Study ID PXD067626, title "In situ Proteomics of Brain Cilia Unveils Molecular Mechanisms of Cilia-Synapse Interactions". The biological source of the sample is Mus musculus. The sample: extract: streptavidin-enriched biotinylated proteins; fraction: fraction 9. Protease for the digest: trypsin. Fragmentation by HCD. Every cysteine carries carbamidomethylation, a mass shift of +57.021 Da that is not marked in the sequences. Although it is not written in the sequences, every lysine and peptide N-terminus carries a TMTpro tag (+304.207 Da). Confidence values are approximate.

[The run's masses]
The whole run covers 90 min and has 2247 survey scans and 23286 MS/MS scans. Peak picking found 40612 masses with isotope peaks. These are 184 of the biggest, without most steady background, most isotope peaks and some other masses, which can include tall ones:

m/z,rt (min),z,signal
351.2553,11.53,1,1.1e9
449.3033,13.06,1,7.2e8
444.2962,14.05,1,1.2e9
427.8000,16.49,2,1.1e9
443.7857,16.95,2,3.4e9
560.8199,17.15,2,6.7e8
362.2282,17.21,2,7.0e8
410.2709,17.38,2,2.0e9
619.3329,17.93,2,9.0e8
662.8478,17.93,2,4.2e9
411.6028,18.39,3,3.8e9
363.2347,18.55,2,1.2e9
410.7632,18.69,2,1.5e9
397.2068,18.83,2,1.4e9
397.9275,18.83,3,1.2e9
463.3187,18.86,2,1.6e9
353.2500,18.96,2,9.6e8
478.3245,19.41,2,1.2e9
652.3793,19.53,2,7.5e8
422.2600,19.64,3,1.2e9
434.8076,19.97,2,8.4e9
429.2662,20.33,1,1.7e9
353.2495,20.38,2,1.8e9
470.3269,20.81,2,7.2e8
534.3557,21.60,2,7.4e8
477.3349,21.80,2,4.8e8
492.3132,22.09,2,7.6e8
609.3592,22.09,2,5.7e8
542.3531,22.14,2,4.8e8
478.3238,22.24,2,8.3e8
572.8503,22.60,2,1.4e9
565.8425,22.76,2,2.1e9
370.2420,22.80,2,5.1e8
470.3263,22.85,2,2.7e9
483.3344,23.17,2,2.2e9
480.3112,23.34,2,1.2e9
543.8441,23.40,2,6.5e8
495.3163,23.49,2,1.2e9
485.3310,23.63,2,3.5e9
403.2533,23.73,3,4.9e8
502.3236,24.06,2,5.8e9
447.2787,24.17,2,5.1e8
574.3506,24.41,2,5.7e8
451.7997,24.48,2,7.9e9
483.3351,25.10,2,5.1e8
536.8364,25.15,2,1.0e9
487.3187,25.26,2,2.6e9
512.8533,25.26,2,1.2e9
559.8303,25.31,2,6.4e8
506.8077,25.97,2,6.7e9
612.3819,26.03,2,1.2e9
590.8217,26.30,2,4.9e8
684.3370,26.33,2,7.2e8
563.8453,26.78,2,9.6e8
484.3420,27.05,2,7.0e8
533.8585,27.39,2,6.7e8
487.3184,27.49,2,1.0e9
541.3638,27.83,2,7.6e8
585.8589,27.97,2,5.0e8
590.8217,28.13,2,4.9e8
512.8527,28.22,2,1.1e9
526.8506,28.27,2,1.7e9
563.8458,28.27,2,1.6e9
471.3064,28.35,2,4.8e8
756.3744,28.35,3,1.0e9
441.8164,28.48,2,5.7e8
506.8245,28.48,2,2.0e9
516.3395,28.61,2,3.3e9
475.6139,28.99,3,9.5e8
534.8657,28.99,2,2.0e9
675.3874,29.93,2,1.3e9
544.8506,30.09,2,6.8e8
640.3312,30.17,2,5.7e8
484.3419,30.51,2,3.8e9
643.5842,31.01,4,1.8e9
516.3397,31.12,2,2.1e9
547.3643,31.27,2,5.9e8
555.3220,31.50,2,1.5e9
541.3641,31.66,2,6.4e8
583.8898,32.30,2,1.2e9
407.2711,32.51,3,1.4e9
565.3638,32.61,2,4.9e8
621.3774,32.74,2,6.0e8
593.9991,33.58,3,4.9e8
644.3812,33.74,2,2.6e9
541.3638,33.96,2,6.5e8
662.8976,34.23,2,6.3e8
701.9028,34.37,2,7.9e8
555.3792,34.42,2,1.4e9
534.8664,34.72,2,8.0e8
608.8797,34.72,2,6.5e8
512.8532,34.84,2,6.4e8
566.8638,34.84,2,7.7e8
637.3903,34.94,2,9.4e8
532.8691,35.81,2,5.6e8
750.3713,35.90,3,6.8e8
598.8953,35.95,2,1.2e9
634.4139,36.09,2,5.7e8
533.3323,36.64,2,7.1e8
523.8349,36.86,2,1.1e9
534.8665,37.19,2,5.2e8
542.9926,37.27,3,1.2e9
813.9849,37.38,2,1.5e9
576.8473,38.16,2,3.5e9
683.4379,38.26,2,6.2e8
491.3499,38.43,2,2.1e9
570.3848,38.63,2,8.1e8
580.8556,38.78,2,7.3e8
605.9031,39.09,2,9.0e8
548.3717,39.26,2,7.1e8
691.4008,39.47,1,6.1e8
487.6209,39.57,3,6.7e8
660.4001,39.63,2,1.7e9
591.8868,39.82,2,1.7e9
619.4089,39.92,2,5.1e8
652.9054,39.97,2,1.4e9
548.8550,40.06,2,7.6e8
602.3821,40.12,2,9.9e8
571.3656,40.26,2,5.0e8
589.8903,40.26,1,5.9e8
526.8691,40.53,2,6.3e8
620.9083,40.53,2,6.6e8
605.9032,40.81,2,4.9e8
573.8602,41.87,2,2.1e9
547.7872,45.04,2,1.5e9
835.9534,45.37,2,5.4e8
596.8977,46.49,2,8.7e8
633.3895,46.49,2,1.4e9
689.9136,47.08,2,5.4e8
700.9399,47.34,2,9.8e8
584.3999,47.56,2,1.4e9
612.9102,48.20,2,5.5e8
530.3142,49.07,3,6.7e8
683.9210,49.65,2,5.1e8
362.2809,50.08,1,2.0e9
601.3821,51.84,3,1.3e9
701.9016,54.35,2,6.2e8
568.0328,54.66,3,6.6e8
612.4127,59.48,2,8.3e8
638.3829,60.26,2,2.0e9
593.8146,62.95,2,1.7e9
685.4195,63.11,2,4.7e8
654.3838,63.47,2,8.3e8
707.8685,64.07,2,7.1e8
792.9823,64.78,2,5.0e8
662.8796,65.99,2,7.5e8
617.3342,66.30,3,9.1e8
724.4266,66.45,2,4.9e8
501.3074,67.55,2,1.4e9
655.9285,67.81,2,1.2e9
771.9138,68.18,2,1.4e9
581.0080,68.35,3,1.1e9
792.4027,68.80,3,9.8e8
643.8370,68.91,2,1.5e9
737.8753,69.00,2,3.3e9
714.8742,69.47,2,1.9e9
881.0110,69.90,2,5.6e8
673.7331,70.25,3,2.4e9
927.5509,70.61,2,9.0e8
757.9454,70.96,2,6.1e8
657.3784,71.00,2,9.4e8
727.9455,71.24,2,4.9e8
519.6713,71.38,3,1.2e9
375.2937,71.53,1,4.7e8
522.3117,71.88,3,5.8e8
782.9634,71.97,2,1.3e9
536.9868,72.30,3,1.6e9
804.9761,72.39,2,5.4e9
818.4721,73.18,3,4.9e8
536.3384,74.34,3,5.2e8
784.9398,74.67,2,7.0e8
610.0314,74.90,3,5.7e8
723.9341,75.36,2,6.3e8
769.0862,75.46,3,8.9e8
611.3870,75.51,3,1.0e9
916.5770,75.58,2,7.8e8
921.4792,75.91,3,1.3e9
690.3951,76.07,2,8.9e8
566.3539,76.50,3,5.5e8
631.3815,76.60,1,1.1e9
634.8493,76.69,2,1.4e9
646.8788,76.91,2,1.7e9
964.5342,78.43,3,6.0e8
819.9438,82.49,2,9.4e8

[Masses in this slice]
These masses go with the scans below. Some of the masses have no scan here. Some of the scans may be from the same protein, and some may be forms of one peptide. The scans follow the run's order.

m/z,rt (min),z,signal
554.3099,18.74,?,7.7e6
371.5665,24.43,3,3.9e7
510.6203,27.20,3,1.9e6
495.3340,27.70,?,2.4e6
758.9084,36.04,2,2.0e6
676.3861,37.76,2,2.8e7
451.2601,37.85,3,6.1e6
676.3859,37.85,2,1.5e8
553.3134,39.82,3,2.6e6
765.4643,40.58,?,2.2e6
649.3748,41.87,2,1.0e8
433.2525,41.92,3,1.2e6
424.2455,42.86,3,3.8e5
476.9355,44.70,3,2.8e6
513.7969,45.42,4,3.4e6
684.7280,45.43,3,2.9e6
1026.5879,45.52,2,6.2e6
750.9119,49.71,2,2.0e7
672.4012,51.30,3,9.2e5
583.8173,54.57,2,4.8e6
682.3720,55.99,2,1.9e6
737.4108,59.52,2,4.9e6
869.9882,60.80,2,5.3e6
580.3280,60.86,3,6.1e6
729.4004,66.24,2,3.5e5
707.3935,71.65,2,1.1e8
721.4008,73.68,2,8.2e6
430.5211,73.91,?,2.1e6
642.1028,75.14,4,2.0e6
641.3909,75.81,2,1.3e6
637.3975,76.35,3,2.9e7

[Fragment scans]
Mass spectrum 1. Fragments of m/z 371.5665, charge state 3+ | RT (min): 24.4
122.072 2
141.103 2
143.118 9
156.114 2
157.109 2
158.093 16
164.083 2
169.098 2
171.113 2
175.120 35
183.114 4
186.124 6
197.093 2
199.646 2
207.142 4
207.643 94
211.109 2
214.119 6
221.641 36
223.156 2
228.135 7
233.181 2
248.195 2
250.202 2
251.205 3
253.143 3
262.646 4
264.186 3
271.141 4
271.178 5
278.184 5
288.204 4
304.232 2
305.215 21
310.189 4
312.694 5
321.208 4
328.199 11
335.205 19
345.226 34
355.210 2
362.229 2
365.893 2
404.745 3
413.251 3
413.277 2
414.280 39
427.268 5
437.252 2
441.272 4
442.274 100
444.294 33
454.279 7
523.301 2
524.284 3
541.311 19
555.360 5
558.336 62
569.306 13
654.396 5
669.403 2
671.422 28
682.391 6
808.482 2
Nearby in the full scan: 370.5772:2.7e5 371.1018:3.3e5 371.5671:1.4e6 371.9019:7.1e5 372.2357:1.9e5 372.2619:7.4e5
Fragment ions: y1 (175.120), y2 (288.204), y3 (345.226), y4 (444.294), y5 (558.336), y6 (671.422), b1 (442.274), b1++ (221.641), b2 (555.360), b2++ (278.184), b3 (669.403), b3++ (335.205), b5++ (413.251), y1-H2O (157.109), y1-NH3 (158.093), y2-NH3 (271.178), y3-NH3 (328.199), y4-NH3 (427.268), y5-NH3 (541.311), y6-NH3 (654.396), a1 (414.280), precursor-NH3+++ (365.893), GL-CO internal (143.118), GL internal (171.113), NV-CO internal (186.124), NV internal (214.119), LN internal (228.135), NVG internal (271.141), whole tag (305.215)
Proposed peptide: HLNVGLR
Estimated probability: 0.99
From: Cytoplasmic dynein 1 heavy chain 1 (Dync1h1, Q9JHU4)

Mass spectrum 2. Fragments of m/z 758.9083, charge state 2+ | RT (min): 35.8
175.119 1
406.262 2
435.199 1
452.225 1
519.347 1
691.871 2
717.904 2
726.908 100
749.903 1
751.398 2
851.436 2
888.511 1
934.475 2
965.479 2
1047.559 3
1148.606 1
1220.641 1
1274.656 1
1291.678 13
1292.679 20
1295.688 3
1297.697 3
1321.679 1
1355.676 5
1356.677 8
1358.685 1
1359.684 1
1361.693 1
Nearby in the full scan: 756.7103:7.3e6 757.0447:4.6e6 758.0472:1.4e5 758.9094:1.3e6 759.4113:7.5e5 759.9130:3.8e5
Fragment ions: y1 (175.119), y4 (452.225), y8 (851.436), b1 (406.262), b2 (519.347), y4-NH3 (435.199), y9-CH4SO (934.475), y10-CH4SO (1047.559), b6-CH4SO (888.511), precursor-CH4SO++ (726.908), precursor-H2O++ (749.903)
Proposed peptide: TLM[Oxidation]AQSIYGGR
Estimated probability: 0.90
From: Cytoplasmic dynein 1 heavy chain 1 (Dync1h1, Q9JHU4)

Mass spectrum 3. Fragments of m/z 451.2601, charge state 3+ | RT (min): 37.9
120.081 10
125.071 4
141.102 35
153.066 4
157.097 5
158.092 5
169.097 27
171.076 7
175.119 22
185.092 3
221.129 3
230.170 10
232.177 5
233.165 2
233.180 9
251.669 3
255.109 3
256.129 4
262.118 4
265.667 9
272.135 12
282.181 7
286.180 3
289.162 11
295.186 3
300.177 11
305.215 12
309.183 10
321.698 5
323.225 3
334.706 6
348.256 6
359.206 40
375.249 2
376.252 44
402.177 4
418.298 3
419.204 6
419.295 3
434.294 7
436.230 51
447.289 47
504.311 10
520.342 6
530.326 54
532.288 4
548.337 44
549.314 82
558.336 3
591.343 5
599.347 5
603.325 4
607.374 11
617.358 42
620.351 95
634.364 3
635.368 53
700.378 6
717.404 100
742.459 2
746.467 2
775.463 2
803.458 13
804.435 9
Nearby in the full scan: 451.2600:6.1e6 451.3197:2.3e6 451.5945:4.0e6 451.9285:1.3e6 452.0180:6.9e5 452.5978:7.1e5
Fragment ions: y1 (175.119), y2 (289.162), y3 (436.230), y4 (549.314), y5 (620.351), y6 (717.404), y6++ (359.206), y7 (804.435), b1 (376.252), b2 (447.289), b3 (548.337), b4 (635.368), b6 (803.458), y1-NH3 (158.092), y2-NH3 (272.135), y3-NH3 (419.204), y4-NH3 (532.288), y5-NH3 (603.325), y6-NH3 (700.378), b3-H2O (530.326), b4-H2O (617.358), a1 (348.256), a2 (419.295), a3 (520.342), a4 (607.374), a6 (775.463), PA-CO internal (141.102), SP-CO internal (157.097), PA internal (169.097), SP internal (185.092), SPA internal (256.129), FN internal (262.118), PAL internal (282.181), immonium F (120.081), whole tag (305.215)
Proposed peptide: AATSPALFNR
Estimated probability: 0.99
From: Cytoplasmic dynein 1 heavy chain 1 (Dync1h1, Q9JHU4)

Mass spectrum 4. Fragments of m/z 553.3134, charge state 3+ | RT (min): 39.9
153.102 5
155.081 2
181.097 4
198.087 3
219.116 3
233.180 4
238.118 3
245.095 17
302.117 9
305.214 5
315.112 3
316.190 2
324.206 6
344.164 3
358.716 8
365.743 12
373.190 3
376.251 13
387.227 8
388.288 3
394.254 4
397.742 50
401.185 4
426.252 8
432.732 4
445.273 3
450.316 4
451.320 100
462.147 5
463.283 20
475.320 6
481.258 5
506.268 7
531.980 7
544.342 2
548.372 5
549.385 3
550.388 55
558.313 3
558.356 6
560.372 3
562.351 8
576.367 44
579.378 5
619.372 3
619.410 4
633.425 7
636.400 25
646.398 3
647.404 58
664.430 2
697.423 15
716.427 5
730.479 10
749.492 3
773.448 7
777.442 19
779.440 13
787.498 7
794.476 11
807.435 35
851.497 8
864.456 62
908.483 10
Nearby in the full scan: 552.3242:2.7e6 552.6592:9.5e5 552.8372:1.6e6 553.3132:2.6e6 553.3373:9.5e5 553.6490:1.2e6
Fragment ions: y1 (451.320), y2 (550.388), y3 (697.423), y4 (794.476), y4++ (397.742), y5 (851.497), y5++ (426.252), y6++ (506.268), b1 (376.251), b2 (463.283), b3 (576.367), b4 (647.404), b5 (807.435), b6 (864.456), y3-CH4SO (633.425), y4-CH4SO (730.479), y4-NH3 (777.442), y4-CH4SO++ (365.743), y5-CH4SO (787.498), y5-CH4SO++ (394.254), b2-H2O (445.273), b3-H2O (558.356), a3 (548.372), a4 (619.410), a5 (779.440), precursor-CH4SO+++ (531.980), GP internal (155.081), PM[Oxidation] internal (245.095), GPM[Oxidation] internal (302.117), CGP internal (315.112), PM[Oxidation]V internal (344.164), GPM[Oxidation]V internal (401.185), CGPM[Oxidation] internal (462.147), whole tag (305.214)
Proposed peptide: ASLACGPM[Oxidation]VK
Estimated probability: 0.99
From: Cytoplasmic dynein 1 heavy chain 1 (Dync1h1, Q9JHU4)

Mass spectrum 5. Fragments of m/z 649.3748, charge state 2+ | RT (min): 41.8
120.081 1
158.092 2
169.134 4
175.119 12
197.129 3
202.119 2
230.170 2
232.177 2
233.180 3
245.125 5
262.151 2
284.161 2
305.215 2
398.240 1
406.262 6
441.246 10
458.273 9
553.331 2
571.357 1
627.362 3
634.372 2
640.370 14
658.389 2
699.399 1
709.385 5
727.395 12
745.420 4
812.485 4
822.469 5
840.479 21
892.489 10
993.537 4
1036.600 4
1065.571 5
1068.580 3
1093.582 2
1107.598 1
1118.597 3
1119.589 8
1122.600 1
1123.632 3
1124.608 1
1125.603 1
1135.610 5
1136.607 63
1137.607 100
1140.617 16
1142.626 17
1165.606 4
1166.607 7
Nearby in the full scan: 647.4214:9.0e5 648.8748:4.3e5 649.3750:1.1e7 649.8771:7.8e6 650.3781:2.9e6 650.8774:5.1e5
Fragment ions: y1 (175.119), y2 (262.151), y4 (458.273), y5 (571.357), y6 (658.389), y7 (745.420), y8 (892.489), b1 (406.262), b2 (553.331), b3 (640.370), b4 (727.395), b5 (840.479), b7 (1036.600), b8 (1123.632), y1-NH3 (158.092), y2-NH3 (245.125), y4-NH3 (441.246), b4-H2O (709.385), b5-H2O (822.469), a4 (699.399), a5 (812.485), PVS internal (284.161), immonium F (120.081), whole tag (305.215)
Proposed peptide: TFSSIPVSR
Estimated probability: 0.99
From: Cytoplasmic dynein 1 heavy chain 1 (Dync1h1, Q9JHU4)

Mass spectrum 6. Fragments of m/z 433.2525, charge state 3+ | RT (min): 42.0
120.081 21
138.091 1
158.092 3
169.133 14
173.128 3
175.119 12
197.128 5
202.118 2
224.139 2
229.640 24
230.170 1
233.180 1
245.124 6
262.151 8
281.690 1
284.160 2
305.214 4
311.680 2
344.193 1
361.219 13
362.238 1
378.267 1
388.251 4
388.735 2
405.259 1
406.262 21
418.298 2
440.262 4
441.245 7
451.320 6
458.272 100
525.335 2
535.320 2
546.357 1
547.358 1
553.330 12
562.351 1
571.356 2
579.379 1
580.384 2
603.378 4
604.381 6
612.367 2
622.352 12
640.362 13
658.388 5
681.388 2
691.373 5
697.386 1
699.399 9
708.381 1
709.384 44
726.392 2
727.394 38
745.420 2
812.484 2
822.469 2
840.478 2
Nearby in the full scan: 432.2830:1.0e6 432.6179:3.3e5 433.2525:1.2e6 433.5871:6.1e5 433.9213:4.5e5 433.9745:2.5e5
Same neutral mass as scan 5, at another charge and at about the same time. Recurring here: that scan's b4, b5, y1, y2, y4, y5, y6 and y7.
Fragment ions: y1 (175.119), y2 (262.151), y3 (361.219), y4 (458.272), y4++ (229.640), y5 (571.356), y6 (658.388), y7 (745.420), b1 (406.262), b2 (553.330), b3 (640.362), b4 (727.394), b5 (840.478), y1-NH3 (158.092), y2-NH3 (245.124), y3-NH3 (344.193), y4-H2O (440.262), y4-NH3 (441.245), b2-H2O (535.320), b3-H2O (622.352), b4-H2O (709.384), b5-H2O (822.469), a1 (378.267), a2 (525.335), a3 (612.367), a4 (699.399), a5 (812.484), PV-CO internal (169.133), PV internal (197.128), PVS internal (284.160), immonium F (120.081), whole tag (305.214)
Proposed peptide: TFSSIPVSR
Estimated probability: 0.99
From: Cytoplasmic dynein 1 heavy chain 1 (Dync1h1, Q9JHU4)

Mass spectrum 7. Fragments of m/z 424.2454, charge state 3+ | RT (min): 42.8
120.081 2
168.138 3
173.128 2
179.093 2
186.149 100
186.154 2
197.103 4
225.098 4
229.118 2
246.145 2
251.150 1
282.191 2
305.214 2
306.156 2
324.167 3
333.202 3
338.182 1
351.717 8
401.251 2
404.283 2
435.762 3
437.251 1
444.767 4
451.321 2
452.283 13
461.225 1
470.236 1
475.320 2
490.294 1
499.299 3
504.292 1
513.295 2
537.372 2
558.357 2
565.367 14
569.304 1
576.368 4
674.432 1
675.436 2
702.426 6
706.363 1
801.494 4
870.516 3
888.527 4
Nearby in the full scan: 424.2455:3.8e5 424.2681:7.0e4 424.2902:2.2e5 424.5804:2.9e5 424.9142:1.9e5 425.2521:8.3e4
Fragment ions: y2 (246.145), y4 (470.236), y5 (569.304), y6 (706.363), b1 (452.283), b2 (565.367), b3 (702.426), b3++ (351.717), b4 (801.494), b4++ (401.251), b5 (888.527), b5++ (444.767), b6++ (513.295), y2-NH3 (229.118), b5-H2O (870.516), b5-H2O++ (435.762), b6-H2O++ (504.292), a2 (537.372), a3 (674.432), HVS-H2O internal (306.156), HVS internal (324.167), SHL internal (338.182), IHVS internal (437.251), HVSH internal (461.225), immonium F (120.081), whole tag (305.214)
Proposed peptide: FIHVSHLN
Estimated probability: 0.99
From: NADH dehydrogenase [ubiquinone] 1 alpha subcomplex subunit 9, mitochondrial (Ndufa9, Q9DC69)

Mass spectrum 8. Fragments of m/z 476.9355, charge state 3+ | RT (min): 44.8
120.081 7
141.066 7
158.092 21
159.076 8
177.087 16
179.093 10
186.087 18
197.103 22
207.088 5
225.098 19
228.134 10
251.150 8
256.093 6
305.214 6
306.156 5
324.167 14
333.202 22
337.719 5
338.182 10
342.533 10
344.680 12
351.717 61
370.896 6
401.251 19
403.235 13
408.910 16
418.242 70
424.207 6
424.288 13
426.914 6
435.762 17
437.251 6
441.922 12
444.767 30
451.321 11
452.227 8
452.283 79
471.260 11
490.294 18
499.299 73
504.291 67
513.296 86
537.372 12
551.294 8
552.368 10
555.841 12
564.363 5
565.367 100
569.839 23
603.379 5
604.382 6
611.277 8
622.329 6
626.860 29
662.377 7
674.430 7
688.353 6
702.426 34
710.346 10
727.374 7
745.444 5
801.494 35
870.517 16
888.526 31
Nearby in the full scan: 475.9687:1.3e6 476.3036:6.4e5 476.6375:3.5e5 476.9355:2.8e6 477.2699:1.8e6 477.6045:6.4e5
Relative to scan 7, this peptide measures about 158.07 Da heavier. Shared peaks include that scan's b2, b3, b3++, b4, b4++, b5, b5++ and b6++. Shifted by that mass: scan 7's y5 to 727.374 (y7 here).
Fragment ions: y2 (177.087), y7 (727.374), b1 (452.283), b2 (565.367), b3 (702.426), b3++ (351.717), b4 (801.494), b4++ (401.251), b5 (888.526), b5++ (444.767), b6++ (513.296), b7++ (569.839), b8++ (626.860), b9++ (662.377), y2-H2O (159.076), y6-NH3 (611.277), y7-NH3 (710.346), y8-NH3++ (424.207), b5-H2O (870.517), b5-H2O++ (435.762), b6-H2O++ (504.291), a1 (424.288), a2 (537.372), a3 (674.430), precursor-NH3+++ (471.260), NA-CO internal (158.092), NA internal (186.087), SH-CO internal (197.103), SH-H2O internal (207.088), SH internal (225.098), LN internal (228.134), IH internal (251.150), HVS-H2O internal (306.156), HVS internal (324.167), SHL internal (338.182), IHVS internal (437.251), SHLN internal (452.227), immonium F (120.081), whole tag (305.214)
Proposed peptide: FIHVSHLNAS
Estimated probability: 0.99
From: NADH dehydrogenase [ubiquinone] 1 alpha subcomplex subunit 9, mitochondrial (Ndufa9, Q9DC69)

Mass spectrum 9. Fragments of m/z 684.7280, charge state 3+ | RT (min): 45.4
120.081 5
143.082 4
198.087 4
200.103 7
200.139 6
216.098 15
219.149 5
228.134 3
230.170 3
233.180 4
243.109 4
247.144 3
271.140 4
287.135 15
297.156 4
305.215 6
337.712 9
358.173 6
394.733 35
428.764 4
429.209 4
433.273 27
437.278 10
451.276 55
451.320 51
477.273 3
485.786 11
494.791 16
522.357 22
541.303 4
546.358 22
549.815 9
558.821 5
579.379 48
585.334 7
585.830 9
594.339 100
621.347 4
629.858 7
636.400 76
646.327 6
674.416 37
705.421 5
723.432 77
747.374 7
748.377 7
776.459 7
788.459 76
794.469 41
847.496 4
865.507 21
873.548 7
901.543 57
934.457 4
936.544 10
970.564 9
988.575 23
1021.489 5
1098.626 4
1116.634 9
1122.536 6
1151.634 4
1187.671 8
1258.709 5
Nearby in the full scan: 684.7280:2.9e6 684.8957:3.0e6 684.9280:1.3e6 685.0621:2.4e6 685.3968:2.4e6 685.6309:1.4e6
Fragment ions: y1 (451.320), y2 (522.357), y3 (579.379), y4 (636.400), y5 (723.432), y6 (794.469), y7 (865.507), y8 (936.544), y10 (1151.634), b1 (433.273), b2 (546.358), b3 (674.416), b4 (788.459), b5 (901.543), b6 (988.575), b7 (1116.634), b8 (1187.671), b9 (1258.709), y5-H2O (705.421), y6-H2O (776.459), y7-H2O (847.496), b6-H2O (970.564), b7-H2O (1098.626), a5 (873.548), AA internal (143.082), SQ-H2O internal (198.087), QA internal (200.103), NI-CO internal (200.139), SQ internal (216.098), NI internal (228.134), QN internal (243.109), QAA internal (271.140), SQA internal (287.135), SQAA internal (358.173), whole tag (305.215)
Proposed peptide: QLQNISQAAASGGAK
Estimated probability: 0.99
From: Cytoplasmic dynein 1 heavy chain 1 (Dync1h1, Q9JHU4)

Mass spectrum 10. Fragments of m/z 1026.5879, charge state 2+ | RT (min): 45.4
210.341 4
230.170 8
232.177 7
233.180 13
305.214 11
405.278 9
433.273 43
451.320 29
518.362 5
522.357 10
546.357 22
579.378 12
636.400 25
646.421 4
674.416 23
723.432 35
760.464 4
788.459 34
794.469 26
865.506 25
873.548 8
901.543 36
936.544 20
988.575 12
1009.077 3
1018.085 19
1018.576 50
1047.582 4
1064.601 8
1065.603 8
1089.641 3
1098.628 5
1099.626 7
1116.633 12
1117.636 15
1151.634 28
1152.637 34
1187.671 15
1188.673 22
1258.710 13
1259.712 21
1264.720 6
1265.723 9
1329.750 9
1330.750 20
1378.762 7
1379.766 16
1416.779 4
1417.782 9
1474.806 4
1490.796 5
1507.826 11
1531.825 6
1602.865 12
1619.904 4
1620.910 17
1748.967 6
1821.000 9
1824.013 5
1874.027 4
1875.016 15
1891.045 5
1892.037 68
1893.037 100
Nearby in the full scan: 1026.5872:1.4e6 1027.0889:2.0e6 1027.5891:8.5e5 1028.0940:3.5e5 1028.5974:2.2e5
Same neutral mass as scan 9, at another charge and at about the same time. The peaks in common include scan 9's y2, y3, y4, y5, y6, y7, y8 and y10.
Fragment ions: y1 (451.320), y2 (522.357), y3 (579.378), y4 (636.400), y5 (723.432), y6 (794.469), y7 (865.506), y8 (936.544), y9 (1064.601), y10 (1151.634), y11 (1264.720), y12 (1378.762), y14 (1619.904), b1 (433.273), b2 (546.357), b3 (674.416), b4 (788.459), b5 (901.543), b6 (988.575), b7 (1116.633), b8 (1187.671), b9 (1258.710), b10 (1329.750), b11 (1416.779), y9-NH3 (1047.582), y14-NH3 (1602.865), b7-H2O (1098.628), a1 (405.278), a2 (518.362), a3 (646.421), a4 (760.464), a5 (873.548), precursor-NH3++ (1018.085), whole tag (305.214), y9 M+1 (1065.603), b7 M+1 (1117.636), y10 M+1 (1152.637)
Proposed peptide: QLQNISQAAASGGAK
Estimated probability: 0.99
From: Cytoplasmic dynein 1 heavy chain 1 (Dync1h1, Q9JHU4)

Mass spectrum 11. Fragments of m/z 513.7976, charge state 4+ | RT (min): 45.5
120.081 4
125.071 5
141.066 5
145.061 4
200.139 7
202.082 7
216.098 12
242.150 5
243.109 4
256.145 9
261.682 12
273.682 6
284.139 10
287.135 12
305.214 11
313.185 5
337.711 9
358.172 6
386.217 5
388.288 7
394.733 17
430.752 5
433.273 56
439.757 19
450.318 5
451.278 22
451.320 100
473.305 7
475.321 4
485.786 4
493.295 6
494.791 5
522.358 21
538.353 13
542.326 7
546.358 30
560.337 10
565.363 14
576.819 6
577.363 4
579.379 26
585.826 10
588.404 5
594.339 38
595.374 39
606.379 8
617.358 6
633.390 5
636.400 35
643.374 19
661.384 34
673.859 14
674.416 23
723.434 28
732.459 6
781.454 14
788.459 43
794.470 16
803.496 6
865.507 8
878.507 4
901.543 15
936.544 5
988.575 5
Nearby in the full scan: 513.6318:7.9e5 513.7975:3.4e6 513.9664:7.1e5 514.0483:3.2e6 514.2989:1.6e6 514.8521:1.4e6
The same neutral mass as scan 10, at another charge and at about the same time. Recurring here: that scan's y1, y2, y3, y4, y5, y6, y7 and y8.
Fragment ions: y1 (451.320), y2 (522.358), y2++ (261.682), y3 (579.379), y4 (636.400), y5 (723.434), y6 (794.470), y7 (865.507), y8 (936.544), b1 (433.273), b2 (546.358), b3 (674.416), b4 (788.459), b5 (901.543), b6 (988.575), SG internal (145.061), SGG internal (202.082), SQ internal (216.098), LQ internal (242.150), QN internal (243.109), SQA internal (287.135), SQAA internal (358.172), whole tag (305.214)
Proposed peptide: QLQNISQAAASGGAK
Estimated probability: 0.99
From: Cytoplasmic dynein 1 heavy chain 1 (Dync1h1, Q9JHU4)

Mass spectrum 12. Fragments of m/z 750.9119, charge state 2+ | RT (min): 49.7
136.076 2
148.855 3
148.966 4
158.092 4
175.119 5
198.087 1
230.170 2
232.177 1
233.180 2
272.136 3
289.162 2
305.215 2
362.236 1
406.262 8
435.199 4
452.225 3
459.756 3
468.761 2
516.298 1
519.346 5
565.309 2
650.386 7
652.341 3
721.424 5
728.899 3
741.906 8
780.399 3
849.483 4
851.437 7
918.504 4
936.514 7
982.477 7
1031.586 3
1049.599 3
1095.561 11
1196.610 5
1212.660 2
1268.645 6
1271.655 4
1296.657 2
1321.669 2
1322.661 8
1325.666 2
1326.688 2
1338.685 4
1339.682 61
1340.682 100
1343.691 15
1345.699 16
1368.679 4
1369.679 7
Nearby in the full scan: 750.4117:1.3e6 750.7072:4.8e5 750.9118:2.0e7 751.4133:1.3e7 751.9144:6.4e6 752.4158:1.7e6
Against scan 2, this peptide measures about 15.99 Da lighter. The peaks in common include that scan's b1, b2, y1, y4 and y8.
Fragment ions: y1 (175.119), y3 (289.162), y4 (452.225), y5 (565.309), y6 (652.341), y7 (780.399), y8 (851.437), y9 (982.477), y10 (1095.561), b1 (406.262), b2 (519.346), b3 (650.386), b4 (721.424), b5 (849.483), b6 (936.514), b7 (1049.599), b8 (1212.660), y1-NH3 (158.092), y3-NH3 (272.136), y4-NH3 (435.199), b6-H2O (918.504), b7-H2O (1031.586), precursor-H2O++ (741.906), immonium Y (136.076), whole tag (305.215)
Proposed peptide: TLMAQSIYGGR
Estimated probability: 0.99
From: Cytoplasmic dynein 1 heavy chain 1 (Dync1h1, Q9JHU4)

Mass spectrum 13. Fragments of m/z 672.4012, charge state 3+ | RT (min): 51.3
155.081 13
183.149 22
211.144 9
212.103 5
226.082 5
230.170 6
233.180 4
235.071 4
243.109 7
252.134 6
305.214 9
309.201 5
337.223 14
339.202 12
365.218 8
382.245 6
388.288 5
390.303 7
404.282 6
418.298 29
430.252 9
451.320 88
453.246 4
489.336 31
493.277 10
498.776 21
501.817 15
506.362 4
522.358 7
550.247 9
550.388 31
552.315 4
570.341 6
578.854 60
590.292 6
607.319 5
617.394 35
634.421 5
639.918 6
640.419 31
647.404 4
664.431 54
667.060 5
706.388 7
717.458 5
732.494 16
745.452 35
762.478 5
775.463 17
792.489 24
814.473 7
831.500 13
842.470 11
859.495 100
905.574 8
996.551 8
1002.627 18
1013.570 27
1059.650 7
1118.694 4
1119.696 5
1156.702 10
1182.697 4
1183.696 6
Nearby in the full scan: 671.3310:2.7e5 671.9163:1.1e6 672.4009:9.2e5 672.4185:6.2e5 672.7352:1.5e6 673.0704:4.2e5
Fragment ions: y1 (451.320), y2 (550.388), y3 (664.431), y4 (792.489), y5 (905.574), y6 (1002.627), y6++ (501.817), y7 (1059.650), y8 (1156.702), y8++ (578.854), b1 (418.298), b2 (489.336), b3 (617.394), b4 (745.452), b5 (859.495), b7 (1013.570), y3-NH3 (647.404), y4-NH3 (775.463), y8-NH3++ (570.341), b5-NH3 (842.470), b7-NH3 (996.551), a1 (390.303), a4 (717.458), a5 (831.500), PG internal (155.081), PL-CO internal (183.149), PL internal (211.144), NP internal (212.103), QN internal (243.109), PGP internal (252.134), PLQ internal (339.202), PGPL internal (365.218), PLQN internal (453.246), PGPLQ internal (493.277), PLQNV internal (552.315), PGPLQN internal (607.319), whole tag (305.214)
Proposed peptide: LAQQNPGPLQNVK
Estimated probability: 0.99
From: T-cell activation inhibitor, mitochondrial (TCAIM, Q66JZ4)

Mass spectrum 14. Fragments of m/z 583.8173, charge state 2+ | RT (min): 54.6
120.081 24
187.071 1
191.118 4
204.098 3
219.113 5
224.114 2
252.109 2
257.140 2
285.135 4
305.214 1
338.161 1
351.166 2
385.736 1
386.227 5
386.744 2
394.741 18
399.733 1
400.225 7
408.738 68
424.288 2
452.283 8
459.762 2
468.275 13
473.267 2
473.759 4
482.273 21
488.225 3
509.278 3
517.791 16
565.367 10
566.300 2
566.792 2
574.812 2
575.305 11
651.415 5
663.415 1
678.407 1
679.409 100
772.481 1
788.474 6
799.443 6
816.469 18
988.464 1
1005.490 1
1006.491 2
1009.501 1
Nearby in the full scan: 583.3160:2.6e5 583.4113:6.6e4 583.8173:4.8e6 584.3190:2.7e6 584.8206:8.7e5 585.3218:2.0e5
Fragment ions: y2 (204.098), y3 (351.166), y4 (488.225), b1 (452.283), b2 (565.367), b3 (679.409), b4 (816.469), b4++ (408.738), b5++ (482.273), b6++ (517.791), y2-NH3 (187.071), b4-NH3 (799.443), b4-H2O++ (399.733), b4-NH3++ (400.225), b5-H2O++ (473.267), b5-NH3++ (473.759), b6-NH3++ (509.278), a1 (424.288), a3 (651.415), a4 (788.474), precursor-H2O++ (574.812), precursor-NH3++ (575.305), FA-CO internal (191.118), FA internal (219.113), NH-CO internal (224.114), NH internal (252.109), HF-CO internal (257.140), HF internal (285.135), immonium F (120.081), whole tag (305.214)
Proposed peptide: FLNHFAN
Estimated probability: 0.99
From: NADH dehydrogenase [ubiquinone] 1 alpha subcomplex subunit 9, mitochondrial (Ndufa9, Q9DC69)

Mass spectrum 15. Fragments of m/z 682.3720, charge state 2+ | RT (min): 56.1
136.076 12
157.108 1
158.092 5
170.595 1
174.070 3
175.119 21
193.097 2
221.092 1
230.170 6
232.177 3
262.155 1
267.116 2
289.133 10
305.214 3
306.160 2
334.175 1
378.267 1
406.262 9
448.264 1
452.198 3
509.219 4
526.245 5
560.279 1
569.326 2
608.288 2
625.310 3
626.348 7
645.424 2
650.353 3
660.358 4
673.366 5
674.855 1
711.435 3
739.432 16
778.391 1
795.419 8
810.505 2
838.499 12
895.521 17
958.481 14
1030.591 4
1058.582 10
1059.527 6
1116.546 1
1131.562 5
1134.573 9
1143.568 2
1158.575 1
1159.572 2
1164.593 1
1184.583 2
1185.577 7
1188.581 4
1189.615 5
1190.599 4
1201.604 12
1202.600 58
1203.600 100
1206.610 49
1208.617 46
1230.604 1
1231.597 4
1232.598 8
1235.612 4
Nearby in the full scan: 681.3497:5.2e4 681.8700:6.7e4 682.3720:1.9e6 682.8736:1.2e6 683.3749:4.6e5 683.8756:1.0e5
Fragment ions: y1 (175.119), y2 (306.160), y4 (526.245), y5 (625.310), y7 (795.419), y8 (958.481), b1 (406.262), b2 (569.326), b3 (626.348), b4 (739.432), b5 (838.499), b6 (895.521), b7 (1058.582), b8 (1189.615), y1-H2O (157.108), y1-NH3 (158.092), y2-NH3 (289.133), y3-NH3 (452.198), y4-NH3 (509.219), y5-NH3 (608.288), y7-NH3 (778.391), a1 (378.267), a4 (711.435), a5 (810.505), a7 (1030.591), precursor-H2O++ (673.366), YGL internal (334.175), immonium Y (136.076), whole tag (305.214)
Proposed peptide: TYGLVGYMR
Estimated probability: 0.99
From: NEDD8-activating enzyme E1 regulatory subunit (Nae1, Q8VBW6)

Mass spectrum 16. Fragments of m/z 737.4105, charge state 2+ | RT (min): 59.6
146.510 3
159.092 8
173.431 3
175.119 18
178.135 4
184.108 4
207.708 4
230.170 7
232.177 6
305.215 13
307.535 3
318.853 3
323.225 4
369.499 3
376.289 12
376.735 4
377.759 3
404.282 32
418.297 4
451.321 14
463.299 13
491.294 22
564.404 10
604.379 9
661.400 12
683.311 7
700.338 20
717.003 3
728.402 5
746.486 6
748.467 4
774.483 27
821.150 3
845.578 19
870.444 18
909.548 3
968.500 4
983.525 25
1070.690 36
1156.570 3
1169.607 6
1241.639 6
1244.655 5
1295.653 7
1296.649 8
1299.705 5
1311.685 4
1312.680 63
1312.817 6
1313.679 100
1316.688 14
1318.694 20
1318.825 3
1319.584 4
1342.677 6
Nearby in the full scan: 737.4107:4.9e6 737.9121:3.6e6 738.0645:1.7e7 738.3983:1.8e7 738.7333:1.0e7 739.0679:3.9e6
Fragment ions: y1 (175.119), y6 (700.338), y8 (870.444), y9 (983.525), b1 (491.294), b2 (604.379), b3 (661.400), b4 (774.483), b9 (1299.705), y6-NH3 (683.311), a1 (463.299), a4 (746.486), precursor-H2O++ (728.402), immonium W (159.092), whole tag (305.215)
Proposed peptide: WLGLPNNAER
Estimated probability: 0.99
From: Cytoplasmic dynein 1 heavy chain 1 (Dync1h1, Q9JHU4)

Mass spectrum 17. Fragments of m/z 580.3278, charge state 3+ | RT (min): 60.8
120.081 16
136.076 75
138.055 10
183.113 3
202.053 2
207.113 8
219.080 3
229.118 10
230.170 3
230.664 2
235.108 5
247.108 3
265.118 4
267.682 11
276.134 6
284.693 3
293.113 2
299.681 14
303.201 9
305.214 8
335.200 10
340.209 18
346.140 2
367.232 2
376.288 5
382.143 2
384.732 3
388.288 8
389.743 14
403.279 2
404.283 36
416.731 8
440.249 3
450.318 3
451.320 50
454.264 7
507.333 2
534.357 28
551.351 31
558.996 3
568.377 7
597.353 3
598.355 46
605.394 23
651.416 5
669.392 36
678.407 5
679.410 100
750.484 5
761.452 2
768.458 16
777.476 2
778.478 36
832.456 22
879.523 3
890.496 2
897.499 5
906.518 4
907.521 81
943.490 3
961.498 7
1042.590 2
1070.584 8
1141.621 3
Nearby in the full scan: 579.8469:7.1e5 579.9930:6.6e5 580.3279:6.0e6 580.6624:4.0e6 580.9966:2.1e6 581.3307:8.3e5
Fragment ions: y1 (451.320), y2 (598.355), y2++ (299.681), y3 (669.392), y3++ (335.200), y4 (832.456), y4++ (416.731), y5 (961.498), b1 (404.283), b2 (551.351), b3 (679.410), b4 (778.478), b5 (907.521), b6 (1070.584), b7 (1141.621), y2-CH4SO (534.357), y2-CH4SO++ (267.682), y3-CH4SO (605.394), y3-CH4SO++ (303.201), y4-CH4SO (768.458), y4-CH4SO++ (384.732), y5-CH4SO (897.499), y5-H2O (943.490), b4-NH3 (761.452), b5-NH3 (890.496), a1 (376.288), a3 (651.416), a4 (750.484), a5 (879.523), a6 (1042.590), precursor-CH4SO+++ (558.996), YA-CO internal (207.113), AM[Oxidation] internal (219.080), VE internal (229.118), YA internal (235.108), EY-CO internal (265.118), FQ internal (276.134), EY internal (293.113), YAM[Oxidation] internal (382.143), immonium F (120.081), immonium Y (136.076), whole tag (305.214)
Proposed peptide: VFQVEYAM[Oxidation]K
Estimated probability: 0.99
From: Proteasome subunit alpha type-3 (Psma3, O70435)

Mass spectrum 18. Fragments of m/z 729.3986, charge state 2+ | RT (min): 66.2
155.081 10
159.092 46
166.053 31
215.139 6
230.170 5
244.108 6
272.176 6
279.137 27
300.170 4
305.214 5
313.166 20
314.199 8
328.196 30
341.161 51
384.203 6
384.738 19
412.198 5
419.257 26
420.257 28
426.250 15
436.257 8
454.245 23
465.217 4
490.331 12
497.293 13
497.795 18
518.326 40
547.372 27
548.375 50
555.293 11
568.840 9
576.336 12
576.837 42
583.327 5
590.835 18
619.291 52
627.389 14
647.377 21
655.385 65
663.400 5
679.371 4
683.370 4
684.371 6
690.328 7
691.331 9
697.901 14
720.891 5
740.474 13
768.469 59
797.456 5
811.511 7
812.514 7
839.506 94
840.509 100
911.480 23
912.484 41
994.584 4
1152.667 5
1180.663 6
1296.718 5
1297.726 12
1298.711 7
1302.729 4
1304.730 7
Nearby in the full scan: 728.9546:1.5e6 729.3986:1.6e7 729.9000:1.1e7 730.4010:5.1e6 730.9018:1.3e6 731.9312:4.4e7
Fragment ions: y1 (166.053), y2 (279.137), y3 (465.217), y5 (619.291), y6 (690.328), b1 (419.257), b2 (518.326), b3 (655.385), b4 (768.469), b5 (839.506), b5++ (420.257), b7++ (497.293), y2-CH4SO (215.139), y5-CH4SO (555.293), a2 (490.331), a3 (627.389), a4 (740.474), a5 (811.511), precursor-NH3++ (720.891), PG internal (155.081), GW internal (244.108), WL-CO internal (272.176), WL internal (300.170), PGW internal (341.161), APGW internal (412.198), PGWL internal (454.245), immonium W (159.092), whole tag (305.214), b5 M+1 (840.509)
Proposed peptide: NVHLAPGWLM[Oxidation]
Estimated probability: 0.99
From: Cytoplasmic dynein 1 heavy chain 1 (Dync1h1, Q9JHU4)

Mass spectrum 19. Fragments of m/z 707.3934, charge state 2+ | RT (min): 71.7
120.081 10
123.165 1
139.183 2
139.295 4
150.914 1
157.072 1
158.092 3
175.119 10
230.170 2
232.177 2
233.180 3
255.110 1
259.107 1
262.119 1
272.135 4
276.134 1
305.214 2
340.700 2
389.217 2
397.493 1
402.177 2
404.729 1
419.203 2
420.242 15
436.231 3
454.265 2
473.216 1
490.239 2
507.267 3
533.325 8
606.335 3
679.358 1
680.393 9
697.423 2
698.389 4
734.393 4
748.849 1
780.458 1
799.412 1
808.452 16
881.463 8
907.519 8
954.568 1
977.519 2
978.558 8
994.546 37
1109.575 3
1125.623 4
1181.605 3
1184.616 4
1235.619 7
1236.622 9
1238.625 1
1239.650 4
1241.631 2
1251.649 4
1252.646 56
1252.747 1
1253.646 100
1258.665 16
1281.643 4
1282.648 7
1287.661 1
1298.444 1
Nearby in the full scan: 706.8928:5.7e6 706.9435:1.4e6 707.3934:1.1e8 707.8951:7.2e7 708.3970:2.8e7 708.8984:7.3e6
Fragment ions: y1 (175.119), y3 (436.231), y4 (507.267), y5 (606.335), y6 (734.393), y7 (881.463), y8 (994.546), b1 (420.242), b2 (533.325), b3 (680.393), b4 (808.452), b5 (907.519), b6 (978.558), b7 (1125.623), y1-NH3 (158.092), y2-NH3 (272.135), y3-NH3 (419.203), y4-NH3 (490.239), y8-NH3 (977.519), a4 (780.458), precursor-H2O++ (698.389), LFQ internal (389.217), immonium F (120.081), whole tag (305.214)
Proposed peptide: DLFQVAFNR
Estimated probability: 0.99
From: Cytoplasmic dynein 1 heavy chain 1 (Dync1h1, Q9JHU4)

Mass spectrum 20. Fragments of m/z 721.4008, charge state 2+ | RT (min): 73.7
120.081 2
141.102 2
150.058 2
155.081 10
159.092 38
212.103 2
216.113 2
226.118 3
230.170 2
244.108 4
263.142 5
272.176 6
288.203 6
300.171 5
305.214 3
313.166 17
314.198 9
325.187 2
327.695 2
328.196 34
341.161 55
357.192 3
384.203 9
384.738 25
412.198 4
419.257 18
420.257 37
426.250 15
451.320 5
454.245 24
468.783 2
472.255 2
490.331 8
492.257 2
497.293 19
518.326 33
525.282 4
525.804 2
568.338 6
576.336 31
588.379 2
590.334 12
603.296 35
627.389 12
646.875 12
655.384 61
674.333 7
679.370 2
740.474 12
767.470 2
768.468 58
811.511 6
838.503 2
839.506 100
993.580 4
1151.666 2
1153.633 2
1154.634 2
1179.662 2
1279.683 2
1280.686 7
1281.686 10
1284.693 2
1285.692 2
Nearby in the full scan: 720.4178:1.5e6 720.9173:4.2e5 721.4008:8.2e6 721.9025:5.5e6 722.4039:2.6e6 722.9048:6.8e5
Against scan 18, this peptide measures about 16.00 Da lighter. Shared peaks include that scan's b1, b2, b3, b4, b5, b5++ and b7++. Moved by the same mass: that scan's y1 to 150.058, y2 to 263.142, y5 to 603.296, y6 to 674.333.
Fragment ions: y1 (150.058), y2 (263.142), y5 (603.296), y6 (674.333), b1 (419.257), b2 (518.326), b3 (655.384), b4 (768.468), b5 (839.506), b5++ (420.257), b6++ (468.783), b7 (993.580), b7++ (497.293), b8 (1179.662), b8++ (590.334), b9++ (646.875), a2 (490.331), a3 (627.389), a4 (740.474), a5 (811.511), a8 (1151.666), PG internal (155.081), GW-CO internal (216.113), APG internal (226.118), GW internal (244.108), WL-CO internal (272.176), WL internal (300.171), PGW internal (341.161), GWL internal (357.192), APGW internal (412.198), PGWL internal (454.245), immonium W (159.092), whole tag (305.214)
Proposed peptide: NVHLAPGWLM
Estimated probability: 0.99
From: Cytoplasmic dynein 1 heavy chain 1 (Dync1h1, Q9JHU4)

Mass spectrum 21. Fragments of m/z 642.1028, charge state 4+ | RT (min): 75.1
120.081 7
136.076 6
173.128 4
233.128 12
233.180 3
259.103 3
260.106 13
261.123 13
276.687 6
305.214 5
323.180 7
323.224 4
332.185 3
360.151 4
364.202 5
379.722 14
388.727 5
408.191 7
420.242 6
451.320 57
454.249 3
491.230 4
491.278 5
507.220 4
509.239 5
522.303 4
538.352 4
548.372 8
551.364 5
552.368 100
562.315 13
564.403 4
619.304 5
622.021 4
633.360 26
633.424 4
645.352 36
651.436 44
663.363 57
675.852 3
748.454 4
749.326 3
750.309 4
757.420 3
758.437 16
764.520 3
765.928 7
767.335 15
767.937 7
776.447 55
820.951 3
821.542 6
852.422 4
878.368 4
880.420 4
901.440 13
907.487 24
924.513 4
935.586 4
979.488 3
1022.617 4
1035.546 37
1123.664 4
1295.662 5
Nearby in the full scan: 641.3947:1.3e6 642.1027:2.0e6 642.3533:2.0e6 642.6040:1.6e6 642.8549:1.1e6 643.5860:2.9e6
Fragment ions: y1 (451.320), y2 (552.368), y2++ (276.687), y3 (651.436), y4 (764.520), y5 (821.542), y6 (935.586), y7 (1022.617), y8 (1123.664), y11++ (765.928), b1 (420.242), b2 (491.278), b3 (562.315), b4 (663.363), b5 (776.447), b6 (907.487), b7 (1035.546), b9 (1295.662), y3-H2O (633.424), y11-NH3++ (757.420), y12-H2O++ (820.951), b4-H2O (645.352), b5-H2O (758.437), a5 (748.454), PY-CO internal (233.128), SNG internal (259.103), MQ internal (260.106), PY internal (261.123), TSNG internal (360.151), PYF internal (408.191), PYFT internal (509.239), immonium F (120.081), immonium Y (136.076), whole tag (305.214)
Proposed peptide: DAATIMQPYFTSNGLVTK
Estimated probability: 0.99
From: Cytoplasmic dynein 1 heavy chain 1 (Dync1h1, Q9JHU4)

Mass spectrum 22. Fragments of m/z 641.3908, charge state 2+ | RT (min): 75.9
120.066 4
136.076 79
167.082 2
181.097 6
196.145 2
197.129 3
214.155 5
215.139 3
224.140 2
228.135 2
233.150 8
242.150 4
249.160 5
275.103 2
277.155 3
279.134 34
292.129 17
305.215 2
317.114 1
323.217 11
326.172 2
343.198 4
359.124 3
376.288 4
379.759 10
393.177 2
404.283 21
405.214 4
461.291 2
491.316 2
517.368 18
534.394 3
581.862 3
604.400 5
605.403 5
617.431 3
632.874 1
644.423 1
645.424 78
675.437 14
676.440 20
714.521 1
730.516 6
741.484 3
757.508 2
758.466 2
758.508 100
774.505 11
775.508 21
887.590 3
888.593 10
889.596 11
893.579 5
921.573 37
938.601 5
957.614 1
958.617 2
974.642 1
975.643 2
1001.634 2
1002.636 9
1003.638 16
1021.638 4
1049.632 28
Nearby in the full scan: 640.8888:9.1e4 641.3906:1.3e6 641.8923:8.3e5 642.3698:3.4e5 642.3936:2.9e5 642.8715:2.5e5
Fragment ions: y1 (120.066), y2 (233.150), b1 (404.283), b2 (517.368), b3 (645.424), b4 (758.508), b5 (921.573), b6 (1049.632), y2-H2O (215.139), y3-H2O (343.198), b4-NH3 (741.484), a1 (376.288), a3 (617.431), a4 (730.516), a5 (893.579), a6 (1021.638), precursor-NH3++ (632.874), LQ-CO internal (214.155), LQ internal (242.150), LY-CO internal (249.160), LY internal (277.155), YQ internal (292.129), QLY internal (405.214), immonium Y (136.076), whole tag (305.215)
Proposed peptide: VLQLYQIT
Estimated probability: 0.99
From: Cytoplasmic dynein 1 heavy chain 1 (Dync1h1, Q9JHU4)

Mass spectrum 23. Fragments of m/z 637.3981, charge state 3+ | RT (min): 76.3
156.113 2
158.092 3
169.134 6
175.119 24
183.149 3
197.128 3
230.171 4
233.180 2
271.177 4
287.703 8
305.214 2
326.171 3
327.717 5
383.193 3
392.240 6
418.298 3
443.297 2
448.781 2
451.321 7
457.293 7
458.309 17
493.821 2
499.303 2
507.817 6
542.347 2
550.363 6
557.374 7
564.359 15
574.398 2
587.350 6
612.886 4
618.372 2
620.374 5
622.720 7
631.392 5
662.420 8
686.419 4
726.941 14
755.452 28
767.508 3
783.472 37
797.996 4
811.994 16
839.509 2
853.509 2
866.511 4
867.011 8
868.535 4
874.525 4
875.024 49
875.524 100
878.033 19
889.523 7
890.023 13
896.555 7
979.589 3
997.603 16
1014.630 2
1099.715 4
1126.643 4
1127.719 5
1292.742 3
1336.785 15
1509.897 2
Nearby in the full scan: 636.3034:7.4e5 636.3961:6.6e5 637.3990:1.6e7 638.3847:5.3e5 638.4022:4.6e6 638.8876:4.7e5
Fragment ions: y1 (175.119), y4 (458.309), y5 (587.350), y6 (686.419), y7 (783.472), y7++ (392.240), y8 (896.555), y8++ (448.781), y9 (997.603), y9++ (499.303), y10 (1126.643), y11++ (620.374), y12 (1336.785), b1 (418.298), b2 (574.398), b2++ (287.703), b5++ (457.293), b6 (1014.630), b6++ (507.817), b7 (1127.719), b7++ (564.359), b8++ (612.886), b9++ (662.420), b10++ (726.941), b11 (1509.897), b11++ (755.452), b12++ (811.994), b13++ (868.535), y1-NH3 (158.092), y2-NH3 (271.177), y9-H2O (979.589), b2-NH3 (557.374), b3-NH3++ (327.717), b4-NH3 (767.508), a7 (1099.715), precursor-H2O+++ (631.392), PV-CO internal (169.134), PV internal (197.128), PVE internal (326.171), PVEG internal (383.193), whole tag (305.214)
Proposed peptide: LRPLETLPVEGLIR
Estimated probability: 0.99
From: Cytoplasmic dynein 1 heavy chain 1 (Dync1h1, Q9JHU4)

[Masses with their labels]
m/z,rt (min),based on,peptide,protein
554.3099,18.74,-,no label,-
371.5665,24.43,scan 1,HLNVGLR,Dync1h1
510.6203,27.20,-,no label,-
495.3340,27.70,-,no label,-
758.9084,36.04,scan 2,TLM[Oxidation]AQSIYGGR,Dync1h1
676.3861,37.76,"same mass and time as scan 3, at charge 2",AATSPALFNR,Dync1h1
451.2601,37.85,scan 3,AATSPALFNR,Dync1h1
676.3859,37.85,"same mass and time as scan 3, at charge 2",AATSPALFNR,Dync1h1
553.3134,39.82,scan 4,ASLACGPM[Oxidation]VK,Dync1h1
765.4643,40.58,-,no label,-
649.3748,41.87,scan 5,TFSSIPVSR,Dync1h1
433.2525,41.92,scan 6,TFSSIPVSR,Dync1h1
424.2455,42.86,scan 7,FIHVSHLN,Ndufa9
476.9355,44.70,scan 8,FIHVSHLNAS,Ndufa9
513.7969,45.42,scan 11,QLQNISQAAASGGAK,Dync1h1
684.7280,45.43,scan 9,QLQNISQAAASGGAK,Dync1h1
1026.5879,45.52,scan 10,QLQNISQAAASGGAK,Dync1h1
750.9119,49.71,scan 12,TLMAQSIYGGR,Dync1h1
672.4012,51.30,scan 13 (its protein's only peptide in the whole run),LAQQNPGPLQNVK,TCAIM (rests on one peptide)
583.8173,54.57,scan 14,FLNHFAN,Ndufa9
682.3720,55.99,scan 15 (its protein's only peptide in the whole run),TYGLVGYMR,Nae1 (rests on one peptide)
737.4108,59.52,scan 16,WLGLPNNAER,Dync1h1
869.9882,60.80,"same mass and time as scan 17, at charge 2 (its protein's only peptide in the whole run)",VFQVEYAM[Oxidation]K,Psma3 (rests on one peptide)
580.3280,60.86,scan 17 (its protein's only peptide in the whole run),VFQVEYAM[Oxidation]K,Psma3 (rests on one peptide)
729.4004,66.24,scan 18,NVHLAPGWLM[Oxidation],Dync1h1
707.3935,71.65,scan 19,DLFQVAFNR,Dync1h1
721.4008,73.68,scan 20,NVHLAPGWLM,Dync1h1
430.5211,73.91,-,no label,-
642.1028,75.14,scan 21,DAATIMQPYFTSNGLVTK,Dync1h1
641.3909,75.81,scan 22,VLQLYQIT,Dync1h1
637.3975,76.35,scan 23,LRPLETLPVEGLIR,Dync1h1

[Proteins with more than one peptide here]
- Scans 1, 2, 3, 4, 5, 6, 9, 10, 11, 12, 16, 18, 19, 20, 21, 22 and 23: 12 peptides of Cytoplasmic dynein 1 heavy chain 1 (Dync1h1, Q9JHU4). These scans cover residues 2205-2212, 2416-2433, 2808-2821, 3077-3086, 3198-3204, 3383-3392, 3860-3868, 4096-4105, 4158-4166, 4243-4253, 4318-4327 and 4486-4500 of its 4644 residues.
- Scans 7, 8 and 14: 3 peptides of NADH dehydrogenase [ubiquinone] 1 alpha subcomplex subunit 9, mitochondrial (Ndufa9, Q9DC69). These scans cover residues 164-173 and 213-219 of its 377 residues.